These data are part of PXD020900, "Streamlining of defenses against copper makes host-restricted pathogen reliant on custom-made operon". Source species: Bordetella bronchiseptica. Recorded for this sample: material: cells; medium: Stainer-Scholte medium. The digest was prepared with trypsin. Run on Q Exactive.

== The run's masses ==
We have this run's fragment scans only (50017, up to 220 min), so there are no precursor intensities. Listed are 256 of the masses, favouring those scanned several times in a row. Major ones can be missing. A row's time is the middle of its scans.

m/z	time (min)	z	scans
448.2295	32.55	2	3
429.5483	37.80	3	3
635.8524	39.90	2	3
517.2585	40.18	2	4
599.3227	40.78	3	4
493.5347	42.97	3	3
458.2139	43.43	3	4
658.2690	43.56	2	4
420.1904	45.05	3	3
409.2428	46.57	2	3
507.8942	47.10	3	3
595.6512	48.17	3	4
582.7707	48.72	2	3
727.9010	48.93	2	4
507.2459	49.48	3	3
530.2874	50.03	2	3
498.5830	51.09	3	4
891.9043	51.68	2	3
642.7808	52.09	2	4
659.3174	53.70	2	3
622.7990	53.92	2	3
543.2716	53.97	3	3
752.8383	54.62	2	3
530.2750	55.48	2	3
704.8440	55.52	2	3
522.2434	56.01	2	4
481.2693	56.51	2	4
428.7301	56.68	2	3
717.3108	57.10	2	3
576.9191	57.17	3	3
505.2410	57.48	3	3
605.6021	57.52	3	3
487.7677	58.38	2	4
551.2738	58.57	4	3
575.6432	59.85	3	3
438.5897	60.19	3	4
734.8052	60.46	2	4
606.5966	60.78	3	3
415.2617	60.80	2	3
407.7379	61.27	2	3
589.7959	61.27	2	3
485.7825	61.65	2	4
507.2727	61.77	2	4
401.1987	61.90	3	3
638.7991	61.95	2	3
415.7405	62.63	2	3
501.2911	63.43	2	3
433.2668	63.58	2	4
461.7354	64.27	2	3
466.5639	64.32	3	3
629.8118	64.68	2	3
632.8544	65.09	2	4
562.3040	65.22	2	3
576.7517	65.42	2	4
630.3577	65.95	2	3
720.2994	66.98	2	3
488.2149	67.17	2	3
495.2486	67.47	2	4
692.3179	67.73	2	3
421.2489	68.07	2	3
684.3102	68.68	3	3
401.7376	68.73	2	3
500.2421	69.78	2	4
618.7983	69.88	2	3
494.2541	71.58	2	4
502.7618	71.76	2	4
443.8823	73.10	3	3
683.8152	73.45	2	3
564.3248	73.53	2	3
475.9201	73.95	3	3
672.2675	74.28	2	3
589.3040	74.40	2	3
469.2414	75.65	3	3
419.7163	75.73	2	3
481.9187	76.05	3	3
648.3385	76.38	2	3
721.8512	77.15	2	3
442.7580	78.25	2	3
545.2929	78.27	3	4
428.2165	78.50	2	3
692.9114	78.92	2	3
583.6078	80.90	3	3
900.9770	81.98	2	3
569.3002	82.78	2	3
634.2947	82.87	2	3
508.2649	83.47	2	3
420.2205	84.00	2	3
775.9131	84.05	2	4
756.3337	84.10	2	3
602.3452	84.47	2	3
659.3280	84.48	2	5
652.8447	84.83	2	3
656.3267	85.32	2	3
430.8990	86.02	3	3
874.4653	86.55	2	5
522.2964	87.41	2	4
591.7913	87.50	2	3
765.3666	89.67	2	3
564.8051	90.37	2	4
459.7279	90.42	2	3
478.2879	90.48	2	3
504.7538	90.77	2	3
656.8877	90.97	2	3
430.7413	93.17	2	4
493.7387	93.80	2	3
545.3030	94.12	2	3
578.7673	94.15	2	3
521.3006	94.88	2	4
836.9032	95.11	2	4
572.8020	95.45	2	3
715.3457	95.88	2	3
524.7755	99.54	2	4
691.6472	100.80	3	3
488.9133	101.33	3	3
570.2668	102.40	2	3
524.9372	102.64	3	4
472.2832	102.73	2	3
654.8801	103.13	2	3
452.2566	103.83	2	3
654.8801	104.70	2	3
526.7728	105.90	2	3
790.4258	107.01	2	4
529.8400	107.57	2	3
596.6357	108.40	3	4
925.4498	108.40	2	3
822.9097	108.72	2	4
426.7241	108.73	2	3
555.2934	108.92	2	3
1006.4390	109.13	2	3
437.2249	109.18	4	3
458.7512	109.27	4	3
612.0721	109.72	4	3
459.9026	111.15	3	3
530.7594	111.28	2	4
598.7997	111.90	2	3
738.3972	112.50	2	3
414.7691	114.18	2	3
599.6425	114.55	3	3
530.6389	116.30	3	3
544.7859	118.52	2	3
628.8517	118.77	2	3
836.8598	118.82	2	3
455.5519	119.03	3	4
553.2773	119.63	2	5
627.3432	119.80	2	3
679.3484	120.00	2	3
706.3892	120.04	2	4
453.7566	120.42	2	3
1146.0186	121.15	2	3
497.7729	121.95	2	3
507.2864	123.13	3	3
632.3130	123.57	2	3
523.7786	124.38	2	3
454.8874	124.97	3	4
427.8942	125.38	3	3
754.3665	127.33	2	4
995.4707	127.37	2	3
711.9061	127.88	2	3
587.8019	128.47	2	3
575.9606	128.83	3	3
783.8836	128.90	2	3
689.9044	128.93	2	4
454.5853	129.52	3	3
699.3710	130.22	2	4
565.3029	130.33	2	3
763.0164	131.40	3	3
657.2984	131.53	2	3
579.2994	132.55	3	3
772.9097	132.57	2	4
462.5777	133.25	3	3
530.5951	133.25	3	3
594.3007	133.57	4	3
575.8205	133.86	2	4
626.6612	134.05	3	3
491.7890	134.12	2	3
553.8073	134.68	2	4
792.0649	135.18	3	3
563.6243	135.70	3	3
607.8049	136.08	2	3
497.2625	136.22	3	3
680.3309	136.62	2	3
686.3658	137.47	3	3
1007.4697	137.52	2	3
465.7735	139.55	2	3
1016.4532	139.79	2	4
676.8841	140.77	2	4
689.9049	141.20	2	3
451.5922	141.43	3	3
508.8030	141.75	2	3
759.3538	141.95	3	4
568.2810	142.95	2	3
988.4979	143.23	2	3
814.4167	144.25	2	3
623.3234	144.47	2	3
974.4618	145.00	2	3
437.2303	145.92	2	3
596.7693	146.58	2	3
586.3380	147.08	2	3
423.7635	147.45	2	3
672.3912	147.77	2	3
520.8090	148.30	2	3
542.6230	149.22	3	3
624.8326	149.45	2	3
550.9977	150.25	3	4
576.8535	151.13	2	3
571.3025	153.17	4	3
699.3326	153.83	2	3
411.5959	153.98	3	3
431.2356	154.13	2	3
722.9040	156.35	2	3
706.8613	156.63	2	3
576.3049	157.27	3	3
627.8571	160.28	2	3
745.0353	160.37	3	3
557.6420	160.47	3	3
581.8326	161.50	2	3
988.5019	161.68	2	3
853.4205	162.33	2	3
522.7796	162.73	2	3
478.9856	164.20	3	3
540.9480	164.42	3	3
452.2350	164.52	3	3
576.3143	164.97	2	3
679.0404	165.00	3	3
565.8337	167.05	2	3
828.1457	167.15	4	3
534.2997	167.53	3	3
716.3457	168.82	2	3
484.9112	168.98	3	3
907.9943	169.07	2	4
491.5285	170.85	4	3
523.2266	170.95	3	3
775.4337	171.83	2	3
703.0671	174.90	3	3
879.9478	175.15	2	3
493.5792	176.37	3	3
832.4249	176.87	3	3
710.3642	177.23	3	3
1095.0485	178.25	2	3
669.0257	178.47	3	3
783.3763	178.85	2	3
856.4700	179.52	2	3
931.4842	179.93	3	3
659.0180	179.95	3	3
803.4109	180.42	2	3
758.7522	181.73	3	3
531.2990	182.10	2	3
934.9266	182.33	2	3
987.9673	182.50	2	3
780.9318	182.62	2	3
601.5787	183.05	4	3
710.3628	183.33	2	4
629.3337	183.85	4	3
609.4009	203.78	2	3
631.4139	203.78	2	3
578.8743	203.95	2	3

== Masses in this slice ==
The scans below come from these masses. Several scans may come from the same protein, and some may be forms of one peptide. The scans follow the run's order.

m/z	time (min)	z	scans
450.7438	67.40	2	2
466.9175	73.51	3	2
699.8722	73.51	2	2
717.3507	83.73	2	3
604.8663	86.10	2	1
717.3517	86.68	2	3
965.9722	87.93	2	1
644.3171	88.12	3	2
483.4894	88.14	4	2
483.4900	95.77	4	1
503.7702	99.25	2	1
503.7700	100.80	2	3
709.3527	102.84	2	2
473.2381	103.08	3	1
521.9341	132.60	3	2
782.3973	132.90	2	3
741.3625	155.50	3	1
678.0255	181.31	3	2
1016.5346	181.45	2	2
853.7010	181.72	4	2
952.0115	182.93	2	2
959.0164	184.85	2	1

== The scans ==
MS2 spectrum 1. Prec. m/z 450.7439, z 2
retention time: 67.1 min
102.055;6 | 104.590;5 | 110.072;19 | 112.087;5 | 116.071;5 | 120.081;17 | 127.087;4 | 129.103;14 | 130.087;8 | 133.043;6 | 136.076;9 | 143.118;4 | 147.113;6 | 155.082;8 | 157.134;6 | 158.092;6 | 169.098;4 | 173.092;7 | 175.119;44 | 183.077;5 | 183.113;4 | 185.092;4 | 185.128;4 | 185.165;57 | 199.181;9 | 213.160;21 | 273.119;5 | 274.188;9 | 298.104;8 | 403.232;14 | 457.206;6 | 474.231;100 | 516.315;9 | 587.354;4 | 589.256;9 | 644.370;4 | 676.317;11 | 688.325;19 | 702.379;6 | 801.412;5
Interpreted peaks:
- y1, 175.119
- y4, 474.231
- y5, 589.256
- y6, 688.325
- y7, 801.412
- b2, 213.160
- y1-NH3, 158.092
- y2-NH3, 273.119
- y4-NH3, 457.206
- a2, 185.165
- PS internal, 185.092
- R-NH3 immonium, 112.087
Candidate sequences:
1. VLVDPSDR [firm, 99%]
Protein: Chlorophyll synthesis pathway protein BchC (L490_0932, A0ABR4RH52)

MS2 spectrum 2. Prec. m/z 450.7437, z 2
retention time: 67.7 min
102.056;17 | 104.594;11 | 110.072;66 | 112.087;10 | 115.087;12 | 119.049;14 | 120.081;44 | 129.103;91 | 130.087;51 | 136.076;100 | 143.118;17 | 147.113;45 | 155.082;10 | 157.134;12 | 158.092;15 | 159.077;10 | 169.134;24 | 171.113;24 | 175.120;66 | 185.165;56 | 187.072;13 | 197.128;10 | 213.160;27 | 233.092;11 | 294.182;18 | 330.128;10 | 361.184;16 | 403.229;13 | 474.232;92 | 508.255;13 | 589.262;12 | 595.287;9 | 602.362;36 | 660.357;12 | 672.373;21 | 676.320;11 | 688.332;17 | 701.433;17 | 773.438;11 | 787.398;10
Same precursor as scan 1. Shared peaks include scan 1's b2, y1, y4, y5 and y6.
Interpreted peaks:
- y1, 175.120
- y4, 474.232
- y5, 589.262
- y6, 688.332
- b2, 213.160
- y1-NH3, 158.092
- a2, 185.165
- R-NH3 immonium, 112.087
Candidate sequences:
1. VLVDPSDR [firm, 99%]
Protein: Chlorophyll synthesis pathway protein BchC (L490_0932, A0ABR4RH52)

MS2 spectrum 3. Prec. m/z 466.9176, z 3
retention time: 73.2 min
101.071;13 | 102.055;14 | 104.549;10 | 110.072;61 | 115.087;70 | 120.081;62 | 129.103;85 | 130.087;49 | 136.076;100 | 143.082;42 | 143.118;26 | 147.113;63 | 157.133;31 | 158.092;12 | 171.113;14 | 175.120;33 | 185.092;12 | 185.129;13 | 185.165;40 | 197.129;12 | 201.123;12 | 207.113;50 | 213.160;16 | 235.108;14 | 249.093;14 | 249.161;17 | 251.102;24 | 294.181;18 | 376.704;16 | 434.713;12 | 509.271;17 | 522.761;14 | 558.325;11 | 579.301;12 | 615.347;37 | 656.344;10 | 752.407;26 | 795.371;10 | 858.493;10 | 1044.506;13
Interpreted peaks:
- y1, 147.113
- y6, 558.325
- y7, 615.347
- y8, 752.407
- y8^2+, 376.704
- y10, 1044.506
- y10^2+, 522.761
- y11^2+, 579.301
- b2, 143.082
- y1-H2O, 129.103
- y1-NH3, 130.087
- a2, 115.087
- AV-CO internal, 143.118
- AV internal, 171.113
- VI-CO internal, 185.165
- SI internal, 201.123
- VI internal, 213.160
- E immonium, 102.055
- H immonium, 110.072
- Y immonium, 136.076
Candidate sequences:
1. AAVIYEHGGPGSIK [firm, 99%]
Protein: Chlorophyll synthesis pathway protein BchC (L490_0932, A0ABR4RH52)

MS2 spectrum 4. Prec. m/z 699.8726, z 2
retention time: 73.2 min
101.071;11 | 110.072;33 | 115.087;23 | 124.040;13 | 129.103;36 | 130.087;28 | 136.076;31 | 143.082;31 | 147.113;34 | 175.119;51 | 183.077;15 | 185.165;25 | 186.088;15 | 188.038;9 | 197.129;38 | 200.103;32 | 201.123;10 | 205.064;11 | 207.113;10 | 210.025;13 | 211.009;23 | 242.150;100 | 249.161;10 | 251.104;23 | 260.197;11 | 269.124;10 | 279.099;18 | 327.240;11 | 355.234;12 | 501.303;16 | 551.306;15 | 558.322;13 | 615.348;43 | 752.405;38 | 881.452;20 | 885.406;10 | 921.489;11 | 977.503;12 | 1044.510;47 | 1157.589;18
The same neutral mass as scan 3, in a different charge state and at about the same time. Shared peaks include that scan's b2, y1, y6, y7, y8 and y10.
Interpreted peaks:
- y1, 147.113
- y2, 260.197
- y5, 501.303
- y6, 558.322
- y7, 615.348
- y8, 752.405
- y9, 881.452
- y10, 1044.510
- y11, 1157.589
- b2, 143.082
- b3, 242.150
- b4, 355.234
- y1-H2O, 129.103
- y1-NH3, 130.087
- a2, 115.087
- a4, 327.240
- SI internal, 201.123
- GGPG internal, 269.124
- H immonium, 110.072
- Y immonium, 136.076
Candidate sequences:
1. AAVIYEHGGPGSIK [firm, 99%]
Protein: Chlorophyll synthesis pathway protein BchC (L490_0932, A0ABR4RH52)

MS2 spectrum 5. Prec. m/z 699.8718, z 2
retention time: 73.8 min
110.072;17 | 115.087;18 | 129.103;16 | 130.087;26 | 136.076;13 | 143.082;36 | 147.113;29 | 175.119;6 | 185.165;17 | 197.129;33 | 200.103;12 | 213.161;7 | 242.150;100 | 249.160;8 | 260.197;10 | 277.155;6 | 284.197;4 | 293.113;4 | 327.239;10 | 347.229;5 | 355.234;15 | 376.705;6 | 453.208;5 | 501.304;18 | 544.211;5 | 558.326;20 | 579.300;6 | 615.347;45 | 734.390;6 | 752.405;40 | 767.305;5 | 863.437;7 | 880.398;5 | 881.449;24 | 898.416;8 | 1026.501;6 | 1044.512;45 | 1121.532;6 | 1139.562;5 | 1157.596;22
The same precursor as scan 4. Recurring here: that scan's y2, y5, y6, y7, y8, y9, y10 and y11.
Interpreted peaks:
- y1, 147.113
- y2, 260.197
- y3, 347.229
- y5, 501.304
- y6, 558.326
- y7, 615.347
- y8, 752.405
- y8^2+, 376.705
- y9, 881.449
- y10, 1044.512
- y11, 1157.596
- y11^2+, 579.300
- b2, 143.082
- b3, 242.150
- b4, 355.234
- y1-H2O, 129.103
- y1-NH3, 130.087
- y8-H2O, 734.390
- y9-H2O, 863.437
- y10-H2O, 1026.501
- b12-H2O, 1121.532
- a2, 115.087
- a4, 327.239
- VI-CO internal, 185.165
- VI internal, 213.161
- IY-CO internal, 249.160
- IY internal, 277.155
- AVI internal, 284.197
- YE internal, 293.113
- H immonium, 110.072
- Y immonium, 136.076
Candidate sequences:
1. AAVIYEHGGPGSIK [firm, 99%]
Protein: Chlorophyll synthesis pathway protein BchC (L490_0932, A0ABR4RH52)

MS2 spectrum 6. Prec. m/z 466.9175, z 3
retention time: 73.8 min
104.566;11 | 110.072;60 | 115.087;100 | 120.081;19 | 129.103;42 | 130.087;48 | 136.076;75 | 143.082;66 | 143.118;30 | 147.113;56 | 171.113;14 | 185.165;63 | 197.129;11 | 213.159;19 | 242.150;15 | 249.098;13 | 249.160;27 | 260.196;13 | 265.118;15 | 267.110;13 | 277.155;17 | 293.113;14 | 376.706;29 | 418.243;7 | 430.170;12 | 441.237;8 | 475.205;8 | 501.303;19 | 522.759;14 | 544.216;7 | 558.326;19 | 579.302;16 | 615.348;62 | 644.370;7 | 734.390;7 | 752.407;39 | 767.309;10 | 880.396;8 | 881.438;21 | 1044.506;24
Same neutral mass as scan 4, at another charge. Recurring here: scan 4's b3, y1, y2, y5, y6, y7, y8 and y10.
Interpreted peaks:
- y1, 147.113
- y2, 260.196
- y5, 501.303
- y6, 558.326
- y7, 615.348
- y8, 752.407
- y8^2+, 376.706
- y10, 1044.506
- y10^2+, 522.759
- y11^2+, 579.302
- b2, 143.082
- b3, 242.150
- y1-H2O, 129.103
- y1-NH3, 130.087
- y8-H2O, 734.390
- a2, 115.087
- AV-CO internal, 143.118
- AV internal, 171.113
- VI-CO internal, 185.165
- VI internal, 213.159
- EH-H2O internal, 249.098
- IY-CO internal, 249.160
- YE-CO internal, 265.118
- EH internal, 267.110
- IY internal, 277.155
- YE internal, 293.113
- YEH internal, 430.170
- H immonium, 110.072
- Y immonium, 136.076
Candidate sequences:
1. AAVIYEHGGPGSIK [firm, 99%]
Protein: Chlorophyll synthesis pathway protein BchC (L490_0932, A0ABR4RH52)

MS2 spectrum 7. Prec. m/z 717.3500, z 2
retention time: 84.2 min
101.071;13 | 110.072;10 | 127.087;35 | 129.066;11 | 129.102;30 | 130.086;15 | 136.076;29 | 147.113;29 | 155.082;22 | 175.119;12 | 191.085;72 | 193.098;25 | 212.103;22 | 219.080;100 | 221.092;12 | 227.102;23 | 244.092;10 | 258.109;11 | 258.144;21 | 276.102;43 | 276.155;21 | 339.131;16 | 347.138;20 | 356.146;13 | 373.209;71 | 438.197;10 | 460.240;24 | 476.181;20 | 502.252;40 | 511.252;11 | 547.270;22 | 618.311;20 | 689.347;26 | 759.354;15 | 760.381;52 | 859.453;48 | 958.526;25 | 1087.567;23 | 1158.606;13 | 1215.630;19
Interpreted peaks:
- y1, 147.113
- y2, 276.155
- y3, 373.209
- y4, 460.240
- y5, 547.270
- y6, 618.311
- y7, 689.347
- y8, 760.381
- y9, 859.453
- y10, 958.526
- y11, 1087.567
- y12, 1158.606
- y13, 1215.630
- b2, 219.080
- b3, 276.102
- b4, 347.138
- b5, 476.181
- y1-H2O, 129.102
- y1-NH3, 130.086
- y2-H2O, 258.144
- b2-CH4SO, 155.082
- b3-CH4SO, 212.103
- b6-CH4SO, 511.252
- a2, 191.085
- AG-CO internal, 101.071
- AG internal, 129.066
- PE internal, 227.102
- GAE internal, 258.109
Candidate sequences:
1. M(ox)AGAEVVAAASSPEK [firm, 99%]
Protein: Chlorophyll synthesis pathway protein BchC (L490_0932, A0ABR4RH52)

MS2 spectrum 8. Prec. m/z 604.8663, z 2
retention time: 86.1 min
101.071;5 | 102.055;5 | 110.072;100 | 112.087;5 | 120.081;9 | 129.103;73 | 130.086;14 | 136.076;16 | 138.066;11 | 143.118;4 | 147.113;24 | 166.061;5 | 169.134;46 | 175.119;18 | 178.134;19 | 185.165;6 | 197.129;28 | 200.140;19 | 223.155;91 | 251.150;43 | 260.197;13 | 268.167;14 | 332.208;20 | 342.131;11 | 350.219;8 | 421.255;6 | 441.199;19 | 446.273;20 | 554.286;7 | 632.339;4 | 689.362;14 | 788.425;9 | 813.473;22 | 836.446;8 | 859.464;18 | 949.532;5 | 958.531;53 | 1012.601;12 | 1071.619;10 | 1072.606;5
Interpreted peaks:
- y1, 147.113
- y2, 260.197
- y7, 813.473
- y9, 1012.601
- b2, 197.129
- b3, 268.167
- b8, 836.446
- b9, 949.532
- y1-H2O, 129.103
- y1-NH3, 130.086
- a2, 169.134
- PDE internal, 342.131
- PDEV internal, 441.199
- PDEVI internal, 554.286
- E immonium, 102.055
Candidate sequences:
1. PVAKPDEVILK [firm, 99%]
Protein: Chlorophyll synthesis pathway protein BchC (L490_0932, A0ABR4RH52)

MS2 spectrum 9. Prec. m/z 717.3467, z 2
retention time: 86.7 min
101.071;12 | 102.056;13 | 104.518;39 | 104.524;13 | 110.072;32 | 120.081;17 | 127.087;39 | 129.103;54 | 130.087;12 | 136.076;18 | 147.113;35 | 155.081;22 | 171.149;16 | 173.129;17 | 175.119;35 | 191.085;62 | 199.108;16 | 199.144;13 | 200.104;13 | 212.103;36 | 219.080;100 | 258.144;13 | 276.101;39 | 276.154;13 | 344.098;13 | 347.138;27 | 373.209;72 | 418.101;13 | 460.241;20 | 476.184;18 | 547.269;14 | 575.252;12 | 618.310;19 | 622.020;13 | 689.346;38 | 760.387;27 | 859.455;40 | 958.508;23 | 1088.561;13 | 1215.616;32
The same precursor as scan 7, but 2 min later. Shared peaks include that scan's y4, y5, y6, y7, y8, y9, y10 and y13.
Interpreted peaks:
- y1, 147.113
- y2, 276.154
- y3, 373.209
- y4, 460.241
- y5, 547.269
- y6, 618.310
- y7, 689.346
- y8, 760.387
- y9, 859.455
- y10, 958.508
- y13, 1215.616
- b2, 219.080
- b3, 276.101
- b4, 347.138
- b5, 476.184
- b6, 575.252
- y1-H2O, 129.103
- y1-NH3, 130.087
- y2-H2O, 258.144
- b2-CH4SO, 155.081
- b3-CH4SO, 212.103
- a2, 191.085
- VV-CO internal, 171.149
- VV internal, 199.144
- AGA internal, 200.104
- E immonium, 102.056
Candidate sequences:
1. M(ox)AGAEVVAAASSPEK [good, 90%]
Protein: Chlorophyll synthesis pathway protein BchC (L490_0932, A0ABR4RH52)

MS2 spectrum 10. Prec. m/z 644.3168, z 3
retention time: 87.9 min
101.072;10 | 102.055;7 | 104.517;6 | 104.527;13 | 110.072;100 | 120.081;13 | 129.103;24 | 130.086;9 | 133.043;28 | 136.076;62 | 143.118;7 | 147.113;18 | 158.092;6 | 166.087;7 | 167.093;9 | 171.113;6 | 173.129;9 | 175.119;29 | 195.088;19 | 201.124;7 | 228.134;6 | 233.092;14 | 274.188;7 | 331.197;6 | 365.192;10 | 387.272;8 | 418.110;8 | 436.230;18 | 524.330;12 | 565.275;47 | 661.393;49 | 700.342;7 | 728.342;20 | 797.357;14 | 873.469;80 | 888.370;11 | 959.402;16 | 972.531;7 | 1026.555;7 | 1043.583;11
Interpreted peaks:
- y1, 175.119
- y2, 274.188
- y3, 387.272
- y4, 524.330
- y5, 661.393
- y5^2+, 331.197
- y7, 873.469
- y8, 972.531
- y9, 1043.583
- b2, 195.088
- b4, 365.192
- b5, 436.230
- b6, 565.275
- b7, 728.342
- b8, 888.370
- b9, 959.402
- y1-NH3, 158.092
- y9-NH3, 1026.555
- a2, 167.093
- a7, 700.342
- GL-CO internal, 143.118
- GL internal, 171.113
- GGL internal, 228.134
- E immonium, 102.055
- H immonium, 110.072
- C(cam) immonium, 133.043
- Y immonium, 136.076
Candidate sequences:
1. HGGLAEYC(cam)AVPDHHLVR [firm, 99%]
Protein: Chlorophyll synthesis pathway protein BchC (L490_0932, A0ABR4RH52)

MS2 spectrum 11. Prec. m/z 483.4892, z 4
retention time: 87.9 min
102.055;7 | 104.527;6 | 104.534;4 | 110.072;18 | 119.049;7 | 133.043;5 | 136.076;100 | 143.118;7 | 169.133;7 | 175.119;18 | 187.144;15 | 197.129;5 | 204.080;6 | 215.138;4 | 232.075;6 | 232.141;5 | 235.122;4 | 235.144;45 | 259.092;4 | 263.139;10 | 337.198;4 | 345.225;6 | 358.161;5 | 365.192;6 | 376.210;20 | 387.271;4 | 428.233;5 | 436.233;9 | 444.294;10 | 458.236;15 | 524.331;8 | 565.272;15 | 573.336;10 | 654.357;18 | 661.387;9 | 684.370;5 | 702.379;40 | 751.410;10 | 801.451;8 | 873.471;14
The same neutral mass as scan 10, at another charge and at about the same time. The peaks in common include that scan's b4, b5, b6, y1, y3, y4, y5 and y7.
Interpreted peaks:
- y1, 175.119
- y3, 387.271
- y4, 524.331
- y5, 661.387
- y7, 873.471
- b4, 365.192
- b5, 436.233
- b6, 565.272
- y7-H2O^2+, 428.233
- a4, 337.198
- VP-CO internal, 169.133
- VP internal, 197.129
- C(cam)A-CO internal, 204.080
- C(cam)A internal, 232.075
- E immonium, 102.055
- H immonium, 110.072
- C(cam) immonium, 133.043
- Y immonium, 136.076
Candidate sequences:
1. HGGLAEYC(cam)AVPDHHLVR [firm, 99%]
Protein: Chlorophyll synthesis pathway protein BchC (L490_0932, A0ABR4RH52)
Probably mixed in: YVEEVIGR (2+, m/z 482.76): y2 232.141, b2 263.139, y3 345.225, y4 444.294, y5 573.336, y6 702.379, y7 801.451

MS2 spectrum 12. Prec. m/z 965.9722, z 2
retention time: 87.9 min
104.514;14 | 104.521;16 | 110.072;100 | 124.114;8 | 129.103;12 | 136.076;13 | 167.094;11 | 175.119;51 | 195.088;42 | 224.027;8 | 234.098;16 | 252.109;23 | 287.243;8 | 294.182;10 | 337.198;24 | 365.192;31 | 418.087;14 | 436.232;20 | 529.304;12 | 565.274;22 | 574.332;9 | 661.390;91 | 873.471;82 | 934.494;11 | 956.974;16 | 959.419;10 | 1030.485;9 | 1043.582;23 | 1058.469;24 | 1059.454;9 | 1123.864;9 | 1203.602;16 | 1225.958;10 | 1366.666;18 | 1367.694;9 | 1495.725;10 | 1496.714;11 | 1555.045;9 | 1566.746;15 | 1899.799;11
Same neutral mass as scan 10, at another charge and at about the same time. The peaks in common include scan 10's b4, b5, b6, b9, y1, y5, y7 and y9.
Interpreted peaks:
- y1, 175.119
- y5, 661.390
- y7, 873.471
- y9, 1043.582
- y10, 1203.602
- y11, 1366.666
- y12, 1495.725
- y13, 1566.746
- b2, 195.088
- b3, 252.109
- b4, 365.192
- b5, 436.232
- b6, 565.274
- b9, 959.419
- b10, 1058.469
- b3-H2O, 234.098
- a2, 167.094
- a4, 337.198
- a10, 1030.485
- precursor-H2O^2+, 956.974
- H immonium, 110.072
- Y immonium, 136.076
Candidate sequences:
1. HGGLAEYC(cam)AVPDHHLVR [firm, 99%]
Protein: Chlorophyll synthesis pathway protein BchC (L490_0932, A0ABR4RH52)

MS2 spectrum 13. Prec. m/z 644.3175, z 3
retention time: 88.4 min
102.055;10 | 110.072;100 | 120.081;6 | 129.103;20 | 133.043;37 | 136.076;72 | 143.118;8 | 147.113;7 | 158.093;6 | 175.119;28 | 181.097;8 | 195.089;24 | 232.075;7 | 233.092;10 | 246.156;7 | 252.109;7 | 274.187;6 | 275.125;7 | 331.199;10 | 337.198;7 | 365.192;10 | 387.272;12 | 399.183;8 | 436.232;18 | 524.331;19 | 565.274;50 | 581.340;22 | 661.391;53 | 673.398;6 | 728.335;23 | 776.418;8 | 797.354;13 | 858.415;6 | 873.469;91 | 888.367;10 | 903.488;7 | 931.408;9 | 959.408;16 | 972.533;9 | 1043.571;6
Same neutral mass as scan 12, in a different charge state and at about the same time. The peaks in common include scan 12's b4, b5, b6, b9, y1, y5, y7 and y9.
Interpreted peaks:
- y1, 175.119
- y2, 274.187
- y3, 387.272
- y4, 524.331
- y5, 661.391
- y5^2+, 331.199
- y6, 776.418
- y7, 873.469
- y8, 972.533
- y9, 1043.571
- b2, 195.089
- b3, 252.109
- b4, 365.192
- b5, 436.232
- b6, 565.274
- b7, 728.335
- b8, 888.367
- b9, 959.408
- y1-NH3, 158.093
- a4, 337.198
- a9, 931.408
- C(cam)A internal, 232.075
- HH internal, 275.125
- E immonium, 102.055
- H immonium, 110.072
- C(cam) immonium, 133.043
- Y immonium, 136.076
Candidate sequences:
1. HGGLAEYC(cam)AVPDHHLVR [firm, 99%]
Protein: Chlorophyll synthesis pathway protein BchC (L490_0932, A0ABR4RH52)

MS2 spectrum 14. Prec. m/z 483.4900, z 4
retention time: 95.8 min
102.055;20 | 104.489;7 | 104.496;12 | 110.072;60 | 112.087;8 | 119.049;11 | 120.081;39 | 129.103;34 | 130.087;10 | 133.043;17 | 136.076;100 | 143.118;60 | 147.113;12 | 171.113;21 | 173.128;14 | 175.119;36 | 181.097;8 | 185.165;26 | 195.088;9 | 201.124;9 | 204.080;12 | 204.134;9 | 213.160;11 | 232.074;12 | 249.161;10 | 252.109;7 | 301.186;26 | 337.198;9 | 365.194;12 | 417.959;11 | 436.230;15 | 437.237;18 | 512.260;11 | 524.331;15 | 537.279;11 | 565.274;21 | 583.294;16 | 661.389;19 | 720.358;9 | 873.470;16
Same neutral mass as scan 13, at another charge, but 7 min later. The peaks in common include that scan's b3, b4, b5, b6, y1, y4, y5 and y7.
Interpreted peaks:
- y1, 175.119
- y4, 524.331
- y5, 661.389
- y7, 873.470
- y7^2+, 437.237
- b2, 195.088
- b3, 252.109
- b4, 365.194
- b5, 436.230
- b6, 565.274
- a4, 337.198
- a6, 537.279
- GL-CO internal, 143.118
- GL internal, 171.113
- LV-CO internal, 185.165
- C(cam)A-CO internal, 204.080
- LV internal, 213.160
- C(cam)A internal, 232.074
- E immonium, 102.055
- H immonium, 110.072
- R-NH3 immonium, 112.087
- C(cam) immonium, 133.043
- Y immonium, 136.076
Candidate sequences:
1. HGGLAEYC(cam)AVPDHHLVR [firm, 99%]
Protein: Chlorophyll synthesis pathway protein BchC (L490_0932, A0ABR4RH52)

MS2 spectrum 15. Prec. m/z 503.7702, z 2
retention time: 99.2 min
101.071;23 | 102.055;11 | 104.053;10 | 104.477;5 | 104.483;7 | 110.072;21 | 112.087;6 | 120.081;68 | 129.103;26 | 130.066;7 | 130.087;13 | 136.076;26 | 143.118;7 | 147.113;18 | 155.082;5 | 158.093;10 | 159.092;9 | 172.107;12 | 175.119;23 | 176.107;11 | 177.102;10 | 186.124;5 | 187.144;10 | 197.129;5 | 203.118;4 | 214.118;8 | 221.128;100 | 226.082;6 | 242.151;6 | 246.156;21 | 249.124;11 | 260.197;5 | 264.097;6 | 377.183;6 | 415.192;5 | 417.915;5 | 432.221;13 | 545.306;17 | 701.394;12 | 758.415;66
Interpreted peaks:
- y1, 175.119
- y2, 246.156
- y4, 432.221
- y5, 545.306
- y7, 701.394
- y8, 758.415
- b2, 249.124
- y1-NH3, 158.093
- y4-NH3, 415.192
- a2, 221.128
- GGV internal, 214.118
- E immonium, 102.055
- R-NH3 immonium, 112.087
- F immonium, 120.081
Candidate sequences:
1. TFGGVIGEAR [firm, 99%]
Protein: Chlorophyll synthesis pathway protein BchC (L490_0932, A0ABR4RH52)

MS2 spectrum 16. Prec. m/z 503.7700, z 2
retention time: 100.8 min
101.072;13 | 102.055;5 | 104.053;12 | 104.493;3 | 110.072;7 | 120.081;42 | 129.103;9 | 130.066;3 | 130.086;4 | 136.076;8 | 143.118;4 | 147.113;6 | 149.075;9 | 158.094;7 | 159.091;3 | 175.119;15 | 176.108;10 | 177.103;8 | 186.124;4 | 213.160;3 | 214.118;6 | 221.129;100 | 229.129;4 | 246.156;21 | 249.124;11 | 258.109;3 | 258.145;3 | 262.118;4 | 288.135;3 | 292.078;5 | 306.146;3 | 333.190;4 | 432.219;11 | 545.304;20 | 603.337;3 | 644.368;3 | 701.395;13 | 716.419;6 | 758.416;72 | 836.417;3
Same precursor as scan 15, but 2 min later. Shared peaks include scan 15's b2, y1, y2, y4, y5, y7 and y8.
Interpreted peaks:
- y1, 175.119
- y2, 246.156
- y4, 432.219
- y5, 545.304
- y6, 644.368
- y7, 701.395
- y8, 758.416
- b2, 249.124
- b3, 306.146
- y1-NH3, 158.094
- y2-NH3, 229.129
- b3-H2O, 288.135
- a2, 221.129
- VI internal, 213.160
- GGV internal, 214.118
- GEA internal, 258.109
- FGG internal, 262.118
- E immonium, 102.055
- F immonium, 120.081
Candidate sequences:
1. TFGGVIGEAR [firm, 99%]
Protein: Chlorophyll synthesis pathway protein BchC (L490_0932, A0ABR4RH52)

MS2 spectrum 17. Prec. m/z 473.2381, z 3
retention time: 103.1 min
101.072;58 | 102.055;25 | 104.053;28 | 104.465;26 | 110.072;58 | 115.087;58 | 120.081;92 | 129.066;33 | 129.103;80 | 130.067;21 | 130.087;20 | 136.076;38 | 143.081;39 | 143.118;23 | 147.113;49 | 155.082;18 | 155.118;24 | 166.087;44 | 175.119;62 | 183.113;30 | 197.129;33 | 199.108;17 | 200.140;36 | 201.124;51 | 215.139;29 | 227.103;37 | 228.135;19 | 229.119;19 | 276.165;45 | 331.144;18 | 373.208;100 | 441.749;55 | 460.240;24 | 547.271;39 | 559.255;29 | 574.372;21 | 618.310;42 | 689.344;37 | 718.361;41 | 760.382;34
Relative to scan 9, the neutral mass is about 15.99 Da lighter. The peaks in common include scan 9's y1, y3, y4, y5, y6, y7 and y8. Shifted by that mass: scan 9's b4 to 331.144, b6 to 559.255.
Interpreted peaks:
- y1, 147.113
- y3, 373.208
- y4, 460.240
- y5, 547.271
- y6, 618.310
- y7, 689.344
- y8, 760.382
- b4, 331.144
- b6, 559.255
- y1-H2O, 129.103
- y1-NH3, 130.087
- y2-NH3^2+, 130.067
- E immonium, 102.055
- M immonium, 104.053
Candidate sequences:
1. MAGAEVVAAASSPEK [firm, 99%]
Protein: Chlorophyll synthesis pathway protein BchC (L490_0932, A0ABR4RH52)

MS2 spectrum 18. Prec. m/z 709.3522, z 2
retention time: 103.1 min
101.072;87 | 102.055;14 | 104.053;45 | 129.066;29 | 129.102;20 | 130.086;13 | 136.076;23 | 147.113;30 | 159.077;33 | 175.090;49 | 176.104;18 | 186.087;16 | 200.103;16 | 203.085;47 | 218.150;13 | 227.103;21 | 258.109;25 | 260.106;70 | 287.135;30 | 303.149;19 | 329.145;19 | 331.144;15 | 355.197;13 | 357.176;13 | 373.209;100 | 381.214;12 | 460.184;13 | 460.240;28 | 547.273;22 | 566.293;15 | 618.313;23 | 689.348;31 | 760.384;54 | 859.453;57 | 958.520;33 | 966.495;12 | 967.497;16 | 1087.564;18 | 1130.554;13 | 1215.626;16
Same neutral mass as scan 17, in a different charge state and at about the same time. The peaks in common include scan 17's b4, y1, y3, y4, y5, y6, y7 and y8.
Interpreted peaks:
- y1, 147.113
- y3, 373.209
- y4, 460.240
- y5, 547.273
- y6, 618.313
- y7, 689.348
- y8, 760.384
- y9, 859.453
- y10, 958.520
- y11, 1087.564
- y13, 1215.626
- b2, 203.085
- b3, 260.106
- b4, 331.144
- b5, 460.184
- y1-H2O, 129.102
- y1-NH3, 130.086
- y3-H2O, 355.197
- a2, 175.090
- a4, 303.149
- AG-CO internal, 101.072
- AG internal, 129.066
- AGA internal, 200.103
- PE internal, 227.103
- GAE internal, 258.109
- AGAE internal, 329.145
- GAEV internal, 357.176
- E immonium, 102.055
- M immonium, 104.053
Candidate sequences:
1. MAGAEVVAAASSPEK [firm, 99%]
Protein: Chlorophyll synthesis pathway protein BchC (L490_0932, A0ABR4RH52)
Probably mixed in: TGQYGETIANYAK (2+, m/z 708.34): b2 159.077, y2 218.150, b3 287.135, y3 381.214, y5 566.293, y9 966.495

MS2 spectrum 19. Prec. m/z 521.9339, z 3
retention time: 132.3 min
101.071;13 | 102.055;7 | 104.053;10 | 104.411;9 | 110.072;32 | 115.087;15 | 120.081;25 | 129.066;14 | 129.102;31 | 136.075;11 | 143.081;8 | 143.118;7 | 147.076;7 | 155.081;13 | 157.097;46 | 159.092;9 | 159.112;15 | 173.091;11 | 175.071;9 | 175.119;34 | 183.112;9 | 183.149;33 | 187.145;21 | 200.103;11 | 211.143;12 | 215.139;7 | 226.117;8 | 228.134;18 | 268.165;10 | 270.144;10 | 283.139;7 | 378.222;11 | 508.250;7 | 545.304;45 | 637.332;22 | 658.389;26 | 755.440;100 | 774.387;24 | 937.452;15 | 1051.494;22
Interpreted peaks:
- y1, 175.119
- y5, 637.332
- y6, 774.387
- y7, 937.452
- y8, 1051.494
- b2, 157.097
- b3, 228.134
- a2, 129.102
- GAA internal, 200.103
- H immonium, 110.072
- F immonium, 120.081
- Y immonium, 136.075
Candidate sequences:
1. VGAATLNYHDVFTR [firm, 99%]
Protein: Chlorophyll synthesis pathway protein BchC (L490_0932, A0ABR4RH52)

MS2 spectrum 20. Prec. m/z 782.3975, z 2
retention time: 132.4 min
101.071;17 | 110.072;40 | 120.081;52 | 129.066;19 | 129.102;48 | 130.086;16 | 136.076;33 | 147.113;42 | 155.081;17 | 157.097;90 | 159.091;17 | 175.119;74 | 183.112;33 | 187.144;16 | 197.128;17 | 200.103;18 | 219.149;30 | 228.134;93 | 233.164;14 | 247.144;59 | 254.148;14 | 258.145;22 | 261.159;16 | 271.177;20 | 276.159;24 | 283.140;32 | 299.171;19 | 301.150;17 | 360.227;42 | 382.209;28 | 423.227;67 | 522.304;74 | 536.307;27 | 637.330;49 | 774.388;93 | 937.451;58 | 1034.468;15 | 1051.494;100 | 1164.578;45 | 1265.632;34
Same neutral mass as scan 19, in a different charge state and at about the same time. Shared peaks include that scan's b2, b3, y1, y5, y6, y7 and y8.
Interpreted peaks:
- y1, 175.119
- y4, 522.304
- y5, 637.330
- y6, 774.388
- y7, 937.451
- y8, 1051.494
- y9, 1164.578
- y10, 1265.632
- b2, 157.097
- b3, 228.134
- b4, 299.171
- y8-NH3, 1034.468
- b5-H2O, 382.209
- a2, 129.102
- a4, 271.177
- GA-CO internal, 101.071
- GA internal, 129.066
- GAA internal, 200.103
- VF-CO internal, 219.149
- VF internal, 247.144
- GAAT internal, 301.150
- H immonium, 110.072
- F immonium, 120.081
- Y immonium, 136.076
Candidate sequences:
1. VGAATLNYHDVFTR [firm, 99%]
Protein: Chlorophyll synthesis pathway protein BchC (L490_0932, A0ABR4RH52)

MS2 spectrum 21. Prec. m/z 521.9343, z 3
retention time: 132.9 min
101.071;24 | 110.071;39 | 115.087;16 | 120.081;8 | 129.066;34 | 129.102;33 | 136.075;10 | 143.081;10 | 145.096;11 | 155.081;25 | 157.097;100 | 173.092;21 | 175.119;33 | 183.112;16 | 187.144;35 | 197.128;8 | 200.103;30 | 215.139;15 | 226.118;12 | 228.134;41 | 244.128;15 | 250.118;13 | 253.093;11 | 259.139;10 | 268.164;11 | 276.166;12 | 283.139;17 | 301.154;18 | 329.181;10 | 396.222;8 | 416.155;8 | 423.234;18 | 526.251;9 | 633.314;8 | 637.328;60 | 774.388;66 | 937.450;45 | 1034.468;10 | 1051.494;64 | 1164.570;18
Same neutral mass as scan 20, in a different charge state and at about the same time. Shared peaks include scan 20's b2, b3, y1, y5, y6, y7, y8 and y9.
Interpreted peaks:
- y1, 175.119
- y2, 276.166
- y3, 423.234
- y5, 637.328
- y6, 774.388
- y7, 937.450
- y8, 1051.494
- y8^2+, 526.251
- y9, 1164.570
- y10^2+, 633.314
- b2, 157.097
- b3, 228.134
- y2-NH3, 259.139
- y8-NH3, 1034.468
- a2, 129.102
- GA-CO internal, 101.071
- AA-CO internal, 115.087
- GA internal, 129.066
- AA internal, 143.081
- AT-CO internal, 145.096
- AT-H2O internal, 155.081
- AT internal, 173.092
- TL-CO internal, 187.144
- TL-H2O internal, 197.128
- GAA internal, 200.103
- TL internal, 215.139
- AAT-H2O internal, 226.118
- AAT internal, 244.128
- HD internal, 253.093
- TLN internal, 329.181
- YHD internal, 416.155
- H immonium, 110.071
- F immonium, 120.081
- Y immonium, 136.075
Candidate sequences:
1. VGAATLNYHDVFTR [firm, 99%]
Protein: Chlorophyll synthesis pathway protein BchC (L490_0932, A0ABR4RH52)

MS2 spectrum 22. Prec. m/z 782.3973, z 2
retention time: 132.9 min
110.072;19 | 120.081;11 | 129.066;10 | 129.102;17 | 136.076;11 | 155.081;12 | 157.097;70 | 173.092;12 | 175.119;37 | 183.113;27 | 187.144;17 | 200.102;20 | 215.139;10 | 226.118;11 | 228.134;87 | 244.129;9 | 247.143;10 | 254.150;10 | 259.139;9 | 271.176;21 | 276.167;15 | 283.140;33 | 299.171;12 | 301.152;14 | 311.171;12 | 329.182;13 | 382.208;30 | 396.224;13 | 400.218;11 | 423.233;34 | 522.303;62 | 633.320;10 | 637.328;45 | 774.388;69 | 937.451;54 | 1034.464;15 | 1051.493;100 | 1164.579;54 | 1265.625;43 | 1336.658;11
Same neutral mass as scan 19, in a different charge state. Recurring here: that scan's b2, b3, y1, y5, y6, y7 and y8.
Interpreted peaks:
- y1, 175.119
- y2, 276.167
- y3, 423.233
- y4, 522.303
- y5, 637.328
- y6, 774.388
- y7, 937.451
- y8, 1051.493
- y9, 1164.579
- y10, 1265.625
- y10^2+, 633.320
- y11, 1336.658
- b2, 157.097
- b3, 228.134
- b4, 299.171
- b5, 400.218
- y2-NH3, 259.139
- y8-NH3, 1034.464
- b5-H2O, 382.208
- a2, 129.102
- a4, 271.176
- GA internal, 129.066
- AT-H2O internal, 155.081
- AT internal, 173.092
- TL-CO internal, 187.144
- GAA internal, 200.102
- TL internal, 215.139
- AAT-H2O internal, 226.118
- AAT internal, 244.129
- VF internal, 247.143
- GAAT internal, 301.152
- TLN-H2O internal, 311.171
- TLN internal, 329.182
- H immonium, 110.072
- F immonium, 120.081
- Y immonium, 136.076
Candidate sequences:
1. VGAATLNYHDVFTR [firm, 99%]
Protein: Chlorophyll synthesis pathway protein BchC (L490_0932, A0ABR4RH52)

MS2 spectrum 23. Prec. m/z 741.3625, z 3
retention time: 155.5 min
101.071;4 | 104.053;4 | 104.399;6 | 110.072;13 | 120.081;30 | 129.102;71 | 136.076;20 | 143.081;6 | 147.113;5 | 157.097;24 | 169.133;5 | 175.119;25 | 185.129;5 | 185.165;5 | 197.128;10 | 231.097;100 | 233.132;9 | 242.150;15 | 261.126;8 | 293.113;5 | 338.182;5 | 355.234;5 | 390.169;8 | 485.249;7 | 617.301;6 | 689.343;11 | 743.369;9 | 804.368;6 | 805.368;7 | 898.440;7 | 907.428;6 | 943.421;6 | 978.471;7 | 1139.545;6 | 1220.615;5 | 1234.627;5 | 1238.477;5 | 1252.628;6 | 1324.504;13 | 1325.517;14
Against scan 4, the neutral mass is about 823.34 Da heavier. Shared peaks include that scan's b2, b3 and b4.
Interpreted peaks:
- y2, 231.097
- b2, 143.081
- b3, 242.150
- b4, 355.234
- b9, 898.440
- b12, 1139.545
- b13, 1252.628
- b13-H2O, 1234.627
- YE internal, 293.113
- H immonium, 110.072
- F immonium, 120.081
- Y immonium, 136.076
Candidate sequences:
1. AAVIYEHGGPGSIKYETAFPD [good, 90%]
Protein: Chlorophyll synthesis pathway protein BchC (L490_0932, A0ABR4RH52)

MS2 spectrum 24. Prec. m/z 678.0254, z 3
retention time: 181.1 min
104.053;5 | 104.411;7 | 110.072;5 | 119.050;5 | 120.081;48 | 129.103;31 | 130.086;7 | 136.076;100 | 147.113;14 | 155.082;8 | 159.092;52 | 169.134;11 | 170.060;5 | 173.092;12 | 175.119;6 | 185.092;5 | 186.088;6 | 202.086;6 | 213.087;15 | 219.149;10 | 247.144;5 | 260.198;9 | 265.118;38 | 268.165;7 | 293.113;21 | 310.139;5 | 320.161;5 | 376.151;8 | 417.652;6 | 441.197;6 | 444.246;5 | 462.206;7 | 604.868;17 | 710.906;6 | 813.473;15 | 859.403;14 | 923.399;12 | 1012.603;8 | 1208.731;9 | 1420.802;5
Against scan 8, this peptide measures about 823.34 Da heavier. Recurring here: that scan's y1, y2, y7 and y9.
Interpreted peaks:
- y1, 147.113
- y2, 260.198
- y7, 813.473
- y9, 1012.603
- y11, 1208.731
- y11^2+, 604.868
- y13, 1420.802
- y13^2+, 710.906
- b2, 293.113
- y1-H2O, 129.103
- y1-NH3, 130.086
- b3-H2O, 376.151
- a2, 265.118
- TA-H2O internal, 155.082
- TA internal, 173.092
- PD-CO internal, 185.092
- PD internal, 213.087
- PVA internal, 268.165
- PDP internal, 310.139
- TAF internal, 320.161
- PDEV internal, 441.197
- F immonium, 120.081
- Y immonium, 136.076
Candidate sequences:
1. YETAFPDPVAKPDEVILK [good, 90%]
Protein: Chlorophyll synthesis pathway protein BchC (L490_0932, A0ABR4RH52)

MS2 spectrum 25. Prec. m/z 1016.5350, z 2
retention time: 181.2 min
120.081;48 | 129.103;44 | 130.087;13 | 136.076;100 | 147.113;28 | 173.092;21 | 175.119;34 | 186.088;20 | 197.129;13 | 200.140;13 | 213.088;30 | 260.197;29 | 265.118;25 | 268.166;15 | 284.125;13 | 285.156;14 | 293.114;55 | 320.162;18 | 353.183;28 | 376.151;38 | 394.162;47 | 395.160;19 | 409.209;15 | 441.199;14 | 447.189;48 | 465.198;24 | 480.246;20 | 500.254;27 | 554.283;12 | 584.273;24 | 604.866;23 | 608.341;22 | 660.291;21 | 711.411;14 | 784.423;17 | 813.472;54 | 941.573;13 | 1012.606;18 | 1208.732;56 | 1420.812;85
Same neutral mass as scan 24, at another charge and at about the same time. The peaks in common include that scan's b2, y1, y2, y7, y9, y11, y11^2+ and y13.
Interpreted peaks:
- y1, 147.113
- y2, 260.197
- y7, 813.472
- y8, 941.573
- y9, 1012.606
- y11, 1208.732
- y11^2+, 604.866
- y13, 1420.812
- b2, 293.114
- b3, 394.162
- b4, 465.198
- y1-H2O, 129.103
- y1-NH3, 130.087
- b3-H2O, 376.151
- b4-H2O, 447.189
- a2, 265.118
- TA internal, 173.092
- PV internal, 197.129
- AK internal, 200.140
- PD internal, 213.088
- PVA internal, 268.166
- TAF internal, 320.162
- PDPV internal, 409.209
- PDEV internal, 441.199
- PDPVA internal, 480.246
- PDEVI internal, 554.283
- PDPVAK internal, 608.341
- F immonium, 120.081
- Y immonium, 136.076
Candidate sequences:
1. YETAFPDPVAKPDEVILK [firm, 99%]
Protein: Chlorophyll synthesis pathway protein BchC (L490_0932, A0ABR4RH52)

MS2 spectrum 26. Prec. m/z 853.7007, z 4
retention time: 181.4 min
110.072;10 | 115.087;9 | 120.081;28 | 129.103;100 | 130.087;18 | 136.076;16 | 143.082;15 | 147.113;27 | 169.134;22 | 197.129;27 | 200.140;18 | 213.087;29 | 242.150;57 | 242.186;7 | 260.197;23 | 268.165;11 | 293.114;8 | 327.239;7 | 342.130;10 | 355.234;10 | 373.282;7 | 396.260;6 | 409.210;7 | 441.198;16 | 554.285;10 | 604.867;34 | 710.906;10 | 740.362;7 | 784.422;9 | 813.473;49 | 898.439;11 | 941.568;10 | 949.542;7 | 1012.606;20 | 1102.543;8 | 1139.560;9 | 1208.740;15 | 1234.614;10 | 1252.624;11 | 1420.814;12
Compared with scan 23, this peptide measures about 1189.71 Da heavier. The peaks in common include scan 23's b2, b3, b4, b9 and b13. Moved by the same mass: that scan's y2 to 1420.814 (y13 here).
Interpreted peaks:
- y1, 147.113
- y2, 260.197
- y3, 373.282
- y7, 813.473
- y8, 941.568
- y9, 1012.606
- y11^2+, 604.867
- y13, 1420.814
- y13^2+, 710.906
- b2, 143.082
- b3, 242.150
- b4, 355.234
- b9, 898.439
- b13, 1252.624
- b21^2+, 1102.543
- y1-H2O, 129.103
- y1-NH3, 130.087
- y2-H2O, 242.186
- b13-H2O, 1234.614
- a2, 115.087
- a4, 327.239
- PV-CO internal, 169.134
- PV internal, 197.129
- AK internal, 200.140
- PD internal, 213.087
- PVA internal, 268.165
- YE internal, 293.114
- PDE internal, 342.130
- PVAK internal, 396.260
- PDPV internal, 409.210
- PDEV internal, 441.198
- PDEVI internal, 554.285
- H immonium, 110.072
- F immonium, 120.081
- Y immonium, 136.076
Candidate sequences:
1. AAVIYEHGGPGSIKYETAFPDPVAKPDEVILK [good, 90%]
Protein: Chlorophyll synthesis pathway protein BchC (L490_0932, A0ABR4RH52)

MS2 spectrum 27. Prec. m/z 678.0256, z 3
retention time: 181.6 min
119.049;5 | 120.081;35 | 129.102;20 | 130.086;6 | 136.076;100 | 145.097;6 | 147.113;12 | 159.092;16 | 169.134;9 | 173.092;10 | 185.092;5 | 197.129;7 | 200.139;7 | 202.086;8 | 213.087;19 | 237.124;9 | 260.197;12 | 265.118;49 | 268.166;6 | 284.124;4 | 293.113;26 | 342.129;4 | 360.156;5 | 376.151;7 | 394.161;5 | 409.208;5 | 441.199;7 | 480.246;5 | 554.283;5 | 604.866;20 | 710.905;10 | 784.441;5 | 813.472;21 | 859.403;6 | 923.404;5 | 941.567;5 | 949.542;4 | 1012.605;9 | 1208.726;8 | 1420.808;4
Same neutral mass as scan 25, in a different charge state and at about the same time. Recurring here: that scan's y1, y2, y7, y8, y9, y11, y11^2+ and y13.
Interpreted peaks:
- y1, 147.113
- y2, 260.197
- y7, 813.472
- y8, 941.567
- y9, 1012.605
- y11, 1208.726
- y11^2+, 604.866
- y13, 1420.808
- y13^2+, 710.905
- y14^2+, 784.441
- b2, 293.113
- b3, 394.161
- y1-H2O, 129.102
- y1-NH3, 130.086
- b3-H2O, 376.151
- a2, 265.118
- TA-CO internal, 145.097
- PV-CO internal, 169.134
- TA internal, 173.092
- PD-CO internal, 185.092
- PV internal, 197.129
- AK internal, 200.139
- PD internal, 213.087
- PVA internal, 268.166
- PDE internal, 342.129
- FPD internal, 360.156
- PDPV internal, 409.208
- PDEV internal, 441.199
- PDPVA internal, 480.246
- PDEVI internal, 554.283
- F immonium, 120.081
- Y immonium, 136.076
Candidate sequences:
1. YETAFPDPVAKPDEVILK [firm, 99%]
Protein: Chlorophyll synthesis pathway protein BchC (L490_0932, A0ABR4RH52)

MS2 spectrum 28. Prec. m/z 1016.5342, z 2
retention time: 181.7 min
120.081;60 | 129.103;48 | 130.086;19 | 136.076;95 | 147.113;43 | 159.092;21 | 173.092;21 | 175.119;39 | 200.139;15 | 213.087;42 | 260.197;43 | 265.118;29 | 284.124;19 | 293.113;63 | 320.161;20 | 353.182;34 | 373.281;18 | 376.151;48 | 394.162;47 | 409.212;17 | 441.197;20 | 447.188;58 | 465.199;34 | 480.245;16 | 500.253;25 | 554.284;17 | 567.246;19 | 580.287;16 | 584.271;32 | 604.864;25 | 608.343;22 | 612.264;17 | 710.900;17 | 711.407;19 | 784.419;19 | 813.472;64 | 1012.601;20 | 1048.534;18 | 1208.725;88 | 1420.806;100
Same neutral mass as scan 24, at another charge. Shared peaks include that scan's y1, y2, y7, y9, y11, y11^2+, y13 and y13^2+.
Interpreted peaks:
- y1, 147.113
- y2, 260.197
- y3, 373.281
- y7, 813.472
- y9, 1012.601
- y11, 1208.725
- y11^2+, 604.864
- y13, 1420.806
- y13^2+, 710.900
- b2, 293.113
- b3, 394.162
- b4, 465.199
- b5, 612.264
- y1-H2O, 129.103
- y1-NH3, 130.086
- b3-H2O, 376.151
- b4-H2O, 447.188
- a2, 265.118
- a5, 584.271
- TA internal, 173.092
- AK internal, 200.139
- PD internal, 213.087
- TAF internal, 320.161
- PDEV internal, 441.197
- PDPVA internal, 480.245
- PDEVI internal, 554.284
- PDPVAK internal, 608.343
- F immonium, 120.081
- Y immonium, 136.076
- y13^2+ M+1, 711.407
Candidate sequences:
1. YETAFPDPVAKPDEVILK [firm, 99%]
Protein: Chlorophyll synthesis pathway protein BchC (L490_0932, A0ABR4RH52)

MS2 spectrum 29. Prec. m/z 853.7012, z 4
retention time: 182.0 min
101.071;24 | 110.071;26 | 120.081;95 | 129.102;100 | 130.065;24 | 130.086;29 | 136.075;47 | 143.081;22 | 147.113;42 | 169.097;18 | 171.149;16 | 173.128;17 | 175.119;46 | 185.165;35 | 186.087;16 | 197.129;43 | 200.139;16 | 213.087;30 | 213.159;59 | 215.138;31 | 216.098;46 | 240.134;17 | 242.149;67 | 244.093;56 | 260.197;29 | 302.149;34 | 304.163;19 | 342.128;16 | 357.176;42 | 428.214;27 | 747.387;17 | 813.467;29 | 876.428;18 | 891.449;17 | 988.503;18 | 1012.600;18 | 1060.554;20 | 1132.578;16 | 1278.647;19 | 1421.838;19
The same precursor as scan 26. Shared peaks include scan 26's b2, b3, y1, y2, y7 and y9.
Interpreted peaks:
- y1, 147.113
- y2, 260.197
- y7, 813.467
- y9, 1012.600
- b2, 143.081
- b3, 242.149
- y1-H2O, 129.102
- y1-NH3, 130.086
- PDE internal, 342.128
- H immonium, 110.071
- F immonium, 120.081
- Y immonium, 136.075
Candidate sequences:
1. AAVIYEHGGPGSIKYETAFPDPVAKPDEVILK [tentative, 60%]
Protein: Chlorophyll synthesis pathway protein BchC (L490_0932, A0ABR4RH52), if the peptide is right

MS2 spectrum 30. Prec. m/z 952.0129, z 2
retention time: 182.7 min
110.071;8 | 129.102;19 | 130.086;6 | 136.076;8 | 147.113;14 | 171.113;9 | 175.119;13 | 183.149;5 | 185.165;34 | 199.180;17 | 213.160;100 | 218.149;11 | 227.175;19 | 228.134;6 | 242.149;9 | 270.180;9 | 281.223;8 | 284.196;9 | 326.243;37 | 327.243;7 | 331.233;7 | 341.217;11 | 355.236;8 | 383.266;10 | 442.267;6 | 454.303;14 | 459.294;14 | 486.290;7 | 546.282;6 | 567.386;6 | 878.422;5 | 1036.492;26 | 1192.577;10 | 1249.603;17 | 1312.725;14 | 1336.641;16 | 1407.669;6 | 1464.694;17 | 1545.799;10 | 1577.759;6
Interpreted peaks:
- y1, 147.113
- y2, 218.149
- y3, 331.233
- y4, 459.294
- y7, 878.422
- y9, 1036.492
- y11, 1192.577
- y12, 1249.603
- y13, 1336.641
- y14, 1407.669
- y15, 1464.694
- b2, 213.160
- b3, 326.243
- b6, 567.386
- y1-H2O, 129.102
- y1-NH3, 130.086
- y4-NH3, 442.267
- a2, 185.165
- LG internal, 171.113
- LI-CO internal, 199.180
- LI internal, 227.175
- VQ internal, 228.134
- QL internal, 242.149
- ILG internal, 284.196
- VQL internal, 341.217
- ILGA internal, 355.236
Candidate sequences:
1. VLILGASGGVGTC(cam)C(cam)VQLAK [firm, 99%]
Protein: Chlorophyll synthesis pathway protein BchC (L490_0932, A0ABR4RH52)

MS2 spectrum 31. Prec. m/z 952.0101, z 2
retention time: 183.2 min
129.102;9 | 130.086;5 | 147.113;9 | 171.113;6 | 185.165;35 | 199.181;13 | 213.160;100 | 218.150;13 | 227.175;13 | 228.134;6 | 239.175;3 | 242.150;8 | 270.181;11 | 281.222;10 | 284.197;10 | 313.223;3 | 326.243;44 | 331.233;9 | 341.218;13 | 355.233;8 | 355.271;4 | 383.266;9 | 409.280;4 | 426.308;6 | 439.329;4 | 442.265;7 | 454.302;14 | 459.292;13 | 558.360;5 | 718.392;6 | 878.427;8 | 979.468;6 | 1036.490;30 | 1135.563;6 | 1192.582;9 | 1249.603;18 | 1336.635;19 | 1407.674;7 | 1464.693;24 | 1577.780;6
Same precursor as scan 30. Shared peaks include that scan's y4, y7, y9, y11, y12, y13, y14 and y15.
Interpreted peaks:
- y1, 147.113
- y2, 218.150
- y3, 331.233
- y4, 459.292
- y5, 558.360
- y6, 718.392
- y7, 878.427
- y8, 979.468
- y9, 1036.490
- y10, 1135.563
- y11, 1192.582
- y12, 1249.603
- y13, 1336.635
- y14, 1407.674
- y15, 1464.693
- y16, 1577.780
- b2, 213.160
- b3, 326.243
- b4, 439.329
- y1-H2O, 129.102
- y1-NH3, 130.086
- y3-H2O, 313.223
- y4-NH3, 442.265
- a2, 185.165
- LG internal, 171.113
- LI-CO internal, 199.181
- LI internal, 227.175
- VQ internal, 228.134
- QL internal, 242.150
- ILG internal, 284.197
- VQL internal, 341.218
- ILGA internal, 355.233
Candidate sequences:
1. VLILGASGGVGTC(cam)C(cam)VQLAK [firm, 99%]
Protein: Chlorophyll synthesis pathway protein BchC (L490_0932, A0ABR4RH52)

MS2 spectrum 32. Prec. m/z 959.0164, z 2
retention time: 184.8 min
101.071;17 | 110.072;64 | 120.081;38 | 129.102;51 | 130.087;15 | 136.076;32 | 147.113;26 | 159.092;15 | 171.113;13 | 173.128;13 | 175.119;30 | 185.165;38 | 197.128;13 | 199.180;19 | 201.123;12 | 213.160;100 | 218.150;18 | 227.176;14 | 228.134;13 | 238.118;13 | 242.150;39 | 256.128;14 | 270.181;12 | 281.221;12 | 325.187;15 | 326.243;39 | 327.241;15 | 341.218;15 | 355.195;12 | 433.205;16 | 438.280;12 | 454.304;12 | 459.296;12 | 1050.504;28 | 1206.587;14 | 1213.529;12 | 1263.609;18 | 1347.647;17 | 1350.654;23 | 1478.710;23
Against scan 30, the neutral mass is about 14.01 Da heavier. Recurring here: scan 30's b2, b3, y1, y2 and y4. Moved by the same mass: scan 30's y9 to 1050.504, y11 to 1206.587, y12 to 1263.609, y13 to 1350.654, y15 to 1478.710.
Interpreted peaks:
- y1, 147.113
- y2, 218.150
- y4, 459.296
- y9, 1050.504
- y11, 1206.587
- y12, 1263.609
- y13, 1350.654
- y15, 1478.710
- b2, 213.160
- b3, 326.243
- y1-H2O, 129.102
- y1-NH3, 130.087
- y2-NH3, 201.123
- a2, 185.165
- LGA internal, 242.150
- VQL internal, 341.218
- Q immonium, 101.071
Candidate sequences:
1. VLILGASGGVGTC(pam)C(cam)VQLAK [fair, 70%]
Protein: Chlorophyll synthesis pathway protein BchC (L490_0932, A0ABR4RH52), if the peptide is right

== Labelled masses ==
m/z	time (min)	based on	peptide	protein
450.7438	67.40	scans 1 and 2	VLVDPSDR	Chlorophyll synthesis pathway protein BchC (A0ABR4RH52)
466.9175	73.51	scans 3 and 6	AAVIYEHGGPGSIK	Chlorophyll synthesis pathway protein BchC (A0ABR4RH52)
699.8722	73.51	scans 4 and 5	AAVIYEHGGPGSIK	Chlorophyll synthesis pathway protein BchC (A0ABR4RH52)
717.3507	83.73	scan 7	M(ox)AGAEVVAAASSPEK	Chlorophyll synthesis pathway protein BchC (A0ABR4RH52)
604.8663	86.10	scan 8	PVAKPDEVILK	Chlorophyll synthesis pathway protein BchC (A0ABR4RH52)
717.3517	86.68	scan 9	M(ox)AGAEVVAAASSPEK	Chlorophyll synthesis pathway protein BchC (A0ABR4RH52)
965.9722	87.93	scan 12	HGGLAEYC(cam)AVPDHHLVR	Chlorophyll synthesis pathway protein BchC (A0ABR4RH52)
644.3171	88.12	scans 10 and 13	HGGLAEYC(cam)AVPDHHLVR	Chlorophyll synthesis pathway protein BchC (A0ABR4RH52)
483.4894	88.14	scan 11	HGGLAEYC(cam)AVPDHHLVR	Chlorophyll synthesis pathway protein BchC (A0ABR4RH52)
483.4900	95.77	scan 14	HGGLAEYC(cam)AVPDHHLVR	Chlorophyll synthesis pathway protein BchC (A0ABR4RH52)
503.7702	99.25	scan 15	TFGGVIGEAR	Chlorophyll synthesis pathway protein BchC (A0ABR4RH52)
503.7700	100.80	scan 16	TFGGVIGEAR	Chlorophyll synthesis pathway protein BchC (A0ABR4RH52)
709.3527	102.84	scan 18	MAGAEVVAAASSPEK	Chlorophyll synthesis pathway protein BchC (A0ABR4RH52)
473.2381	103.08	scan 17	MAGAEVVAAASSPEK	Chlorophyll synthesis pathway protein BchC (A0ABR4RH52)
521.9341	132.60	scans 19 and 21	VGAATLNYHDVFTR	Chlorophyll synthesis pathway protein BchC (A0ABR4RH52)
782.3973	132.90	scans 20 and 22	VGAATLNYHDVFTR	Chlorophyll synthesis pathway protein BchC (A0ABR4RH52)
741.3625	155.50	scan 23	AAVIYEHGGPGSIKYETAFPD	Chlorophyll synthesis pathway protein BchC (A0ABR4RH52)
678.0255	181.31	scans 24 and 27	YETAFPDPVAKPDEVILK	Chlorophyll synthesis pathway protein BchC (A0ABR4RH52)
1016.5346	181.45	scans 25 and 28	YETAFPDPVAKPDEVILK	Chlorophyll synthesis pathway protein BchC (A0ABR4RH52)
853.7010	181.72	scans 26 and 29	AAVIYEHGGPGSIKYETAFPDPVAKPDEVILK	Chlorophyll synthesis pathway protein BchC (A0ABR4RH52)
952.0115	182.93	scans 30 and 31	VLILGASGGVGTC(cam)C(cam)VQLAK	Chlorophyll synthesis pathway protein BchC (A0ABR4RH52)
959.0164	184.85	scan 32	VLILGASGGVGTC(pam)C(cam)VQLAK (uncertain)	Chlorophyll synthesis pathway protein BchC (A0ABR4RH52), if the peptide is right

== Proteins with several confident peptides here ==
- Scans 1, 2, 3, 4, 5, 6, 7, 8, 9, 10, 11, 12, 13, 14, 15, 16, 17, 18, 19, 20, 21, 22, 23, 24, 25, 26, 27, 28, 30 and 31: 11 peptides of Chlorophyll synthesis pathway protein BchC (L490_0932, A0ABR4RH52). These scans cover residues 3-48, 86-93, 95-121 and 157-190 of its 336 residues. Scans 29 and 32 may belong here too.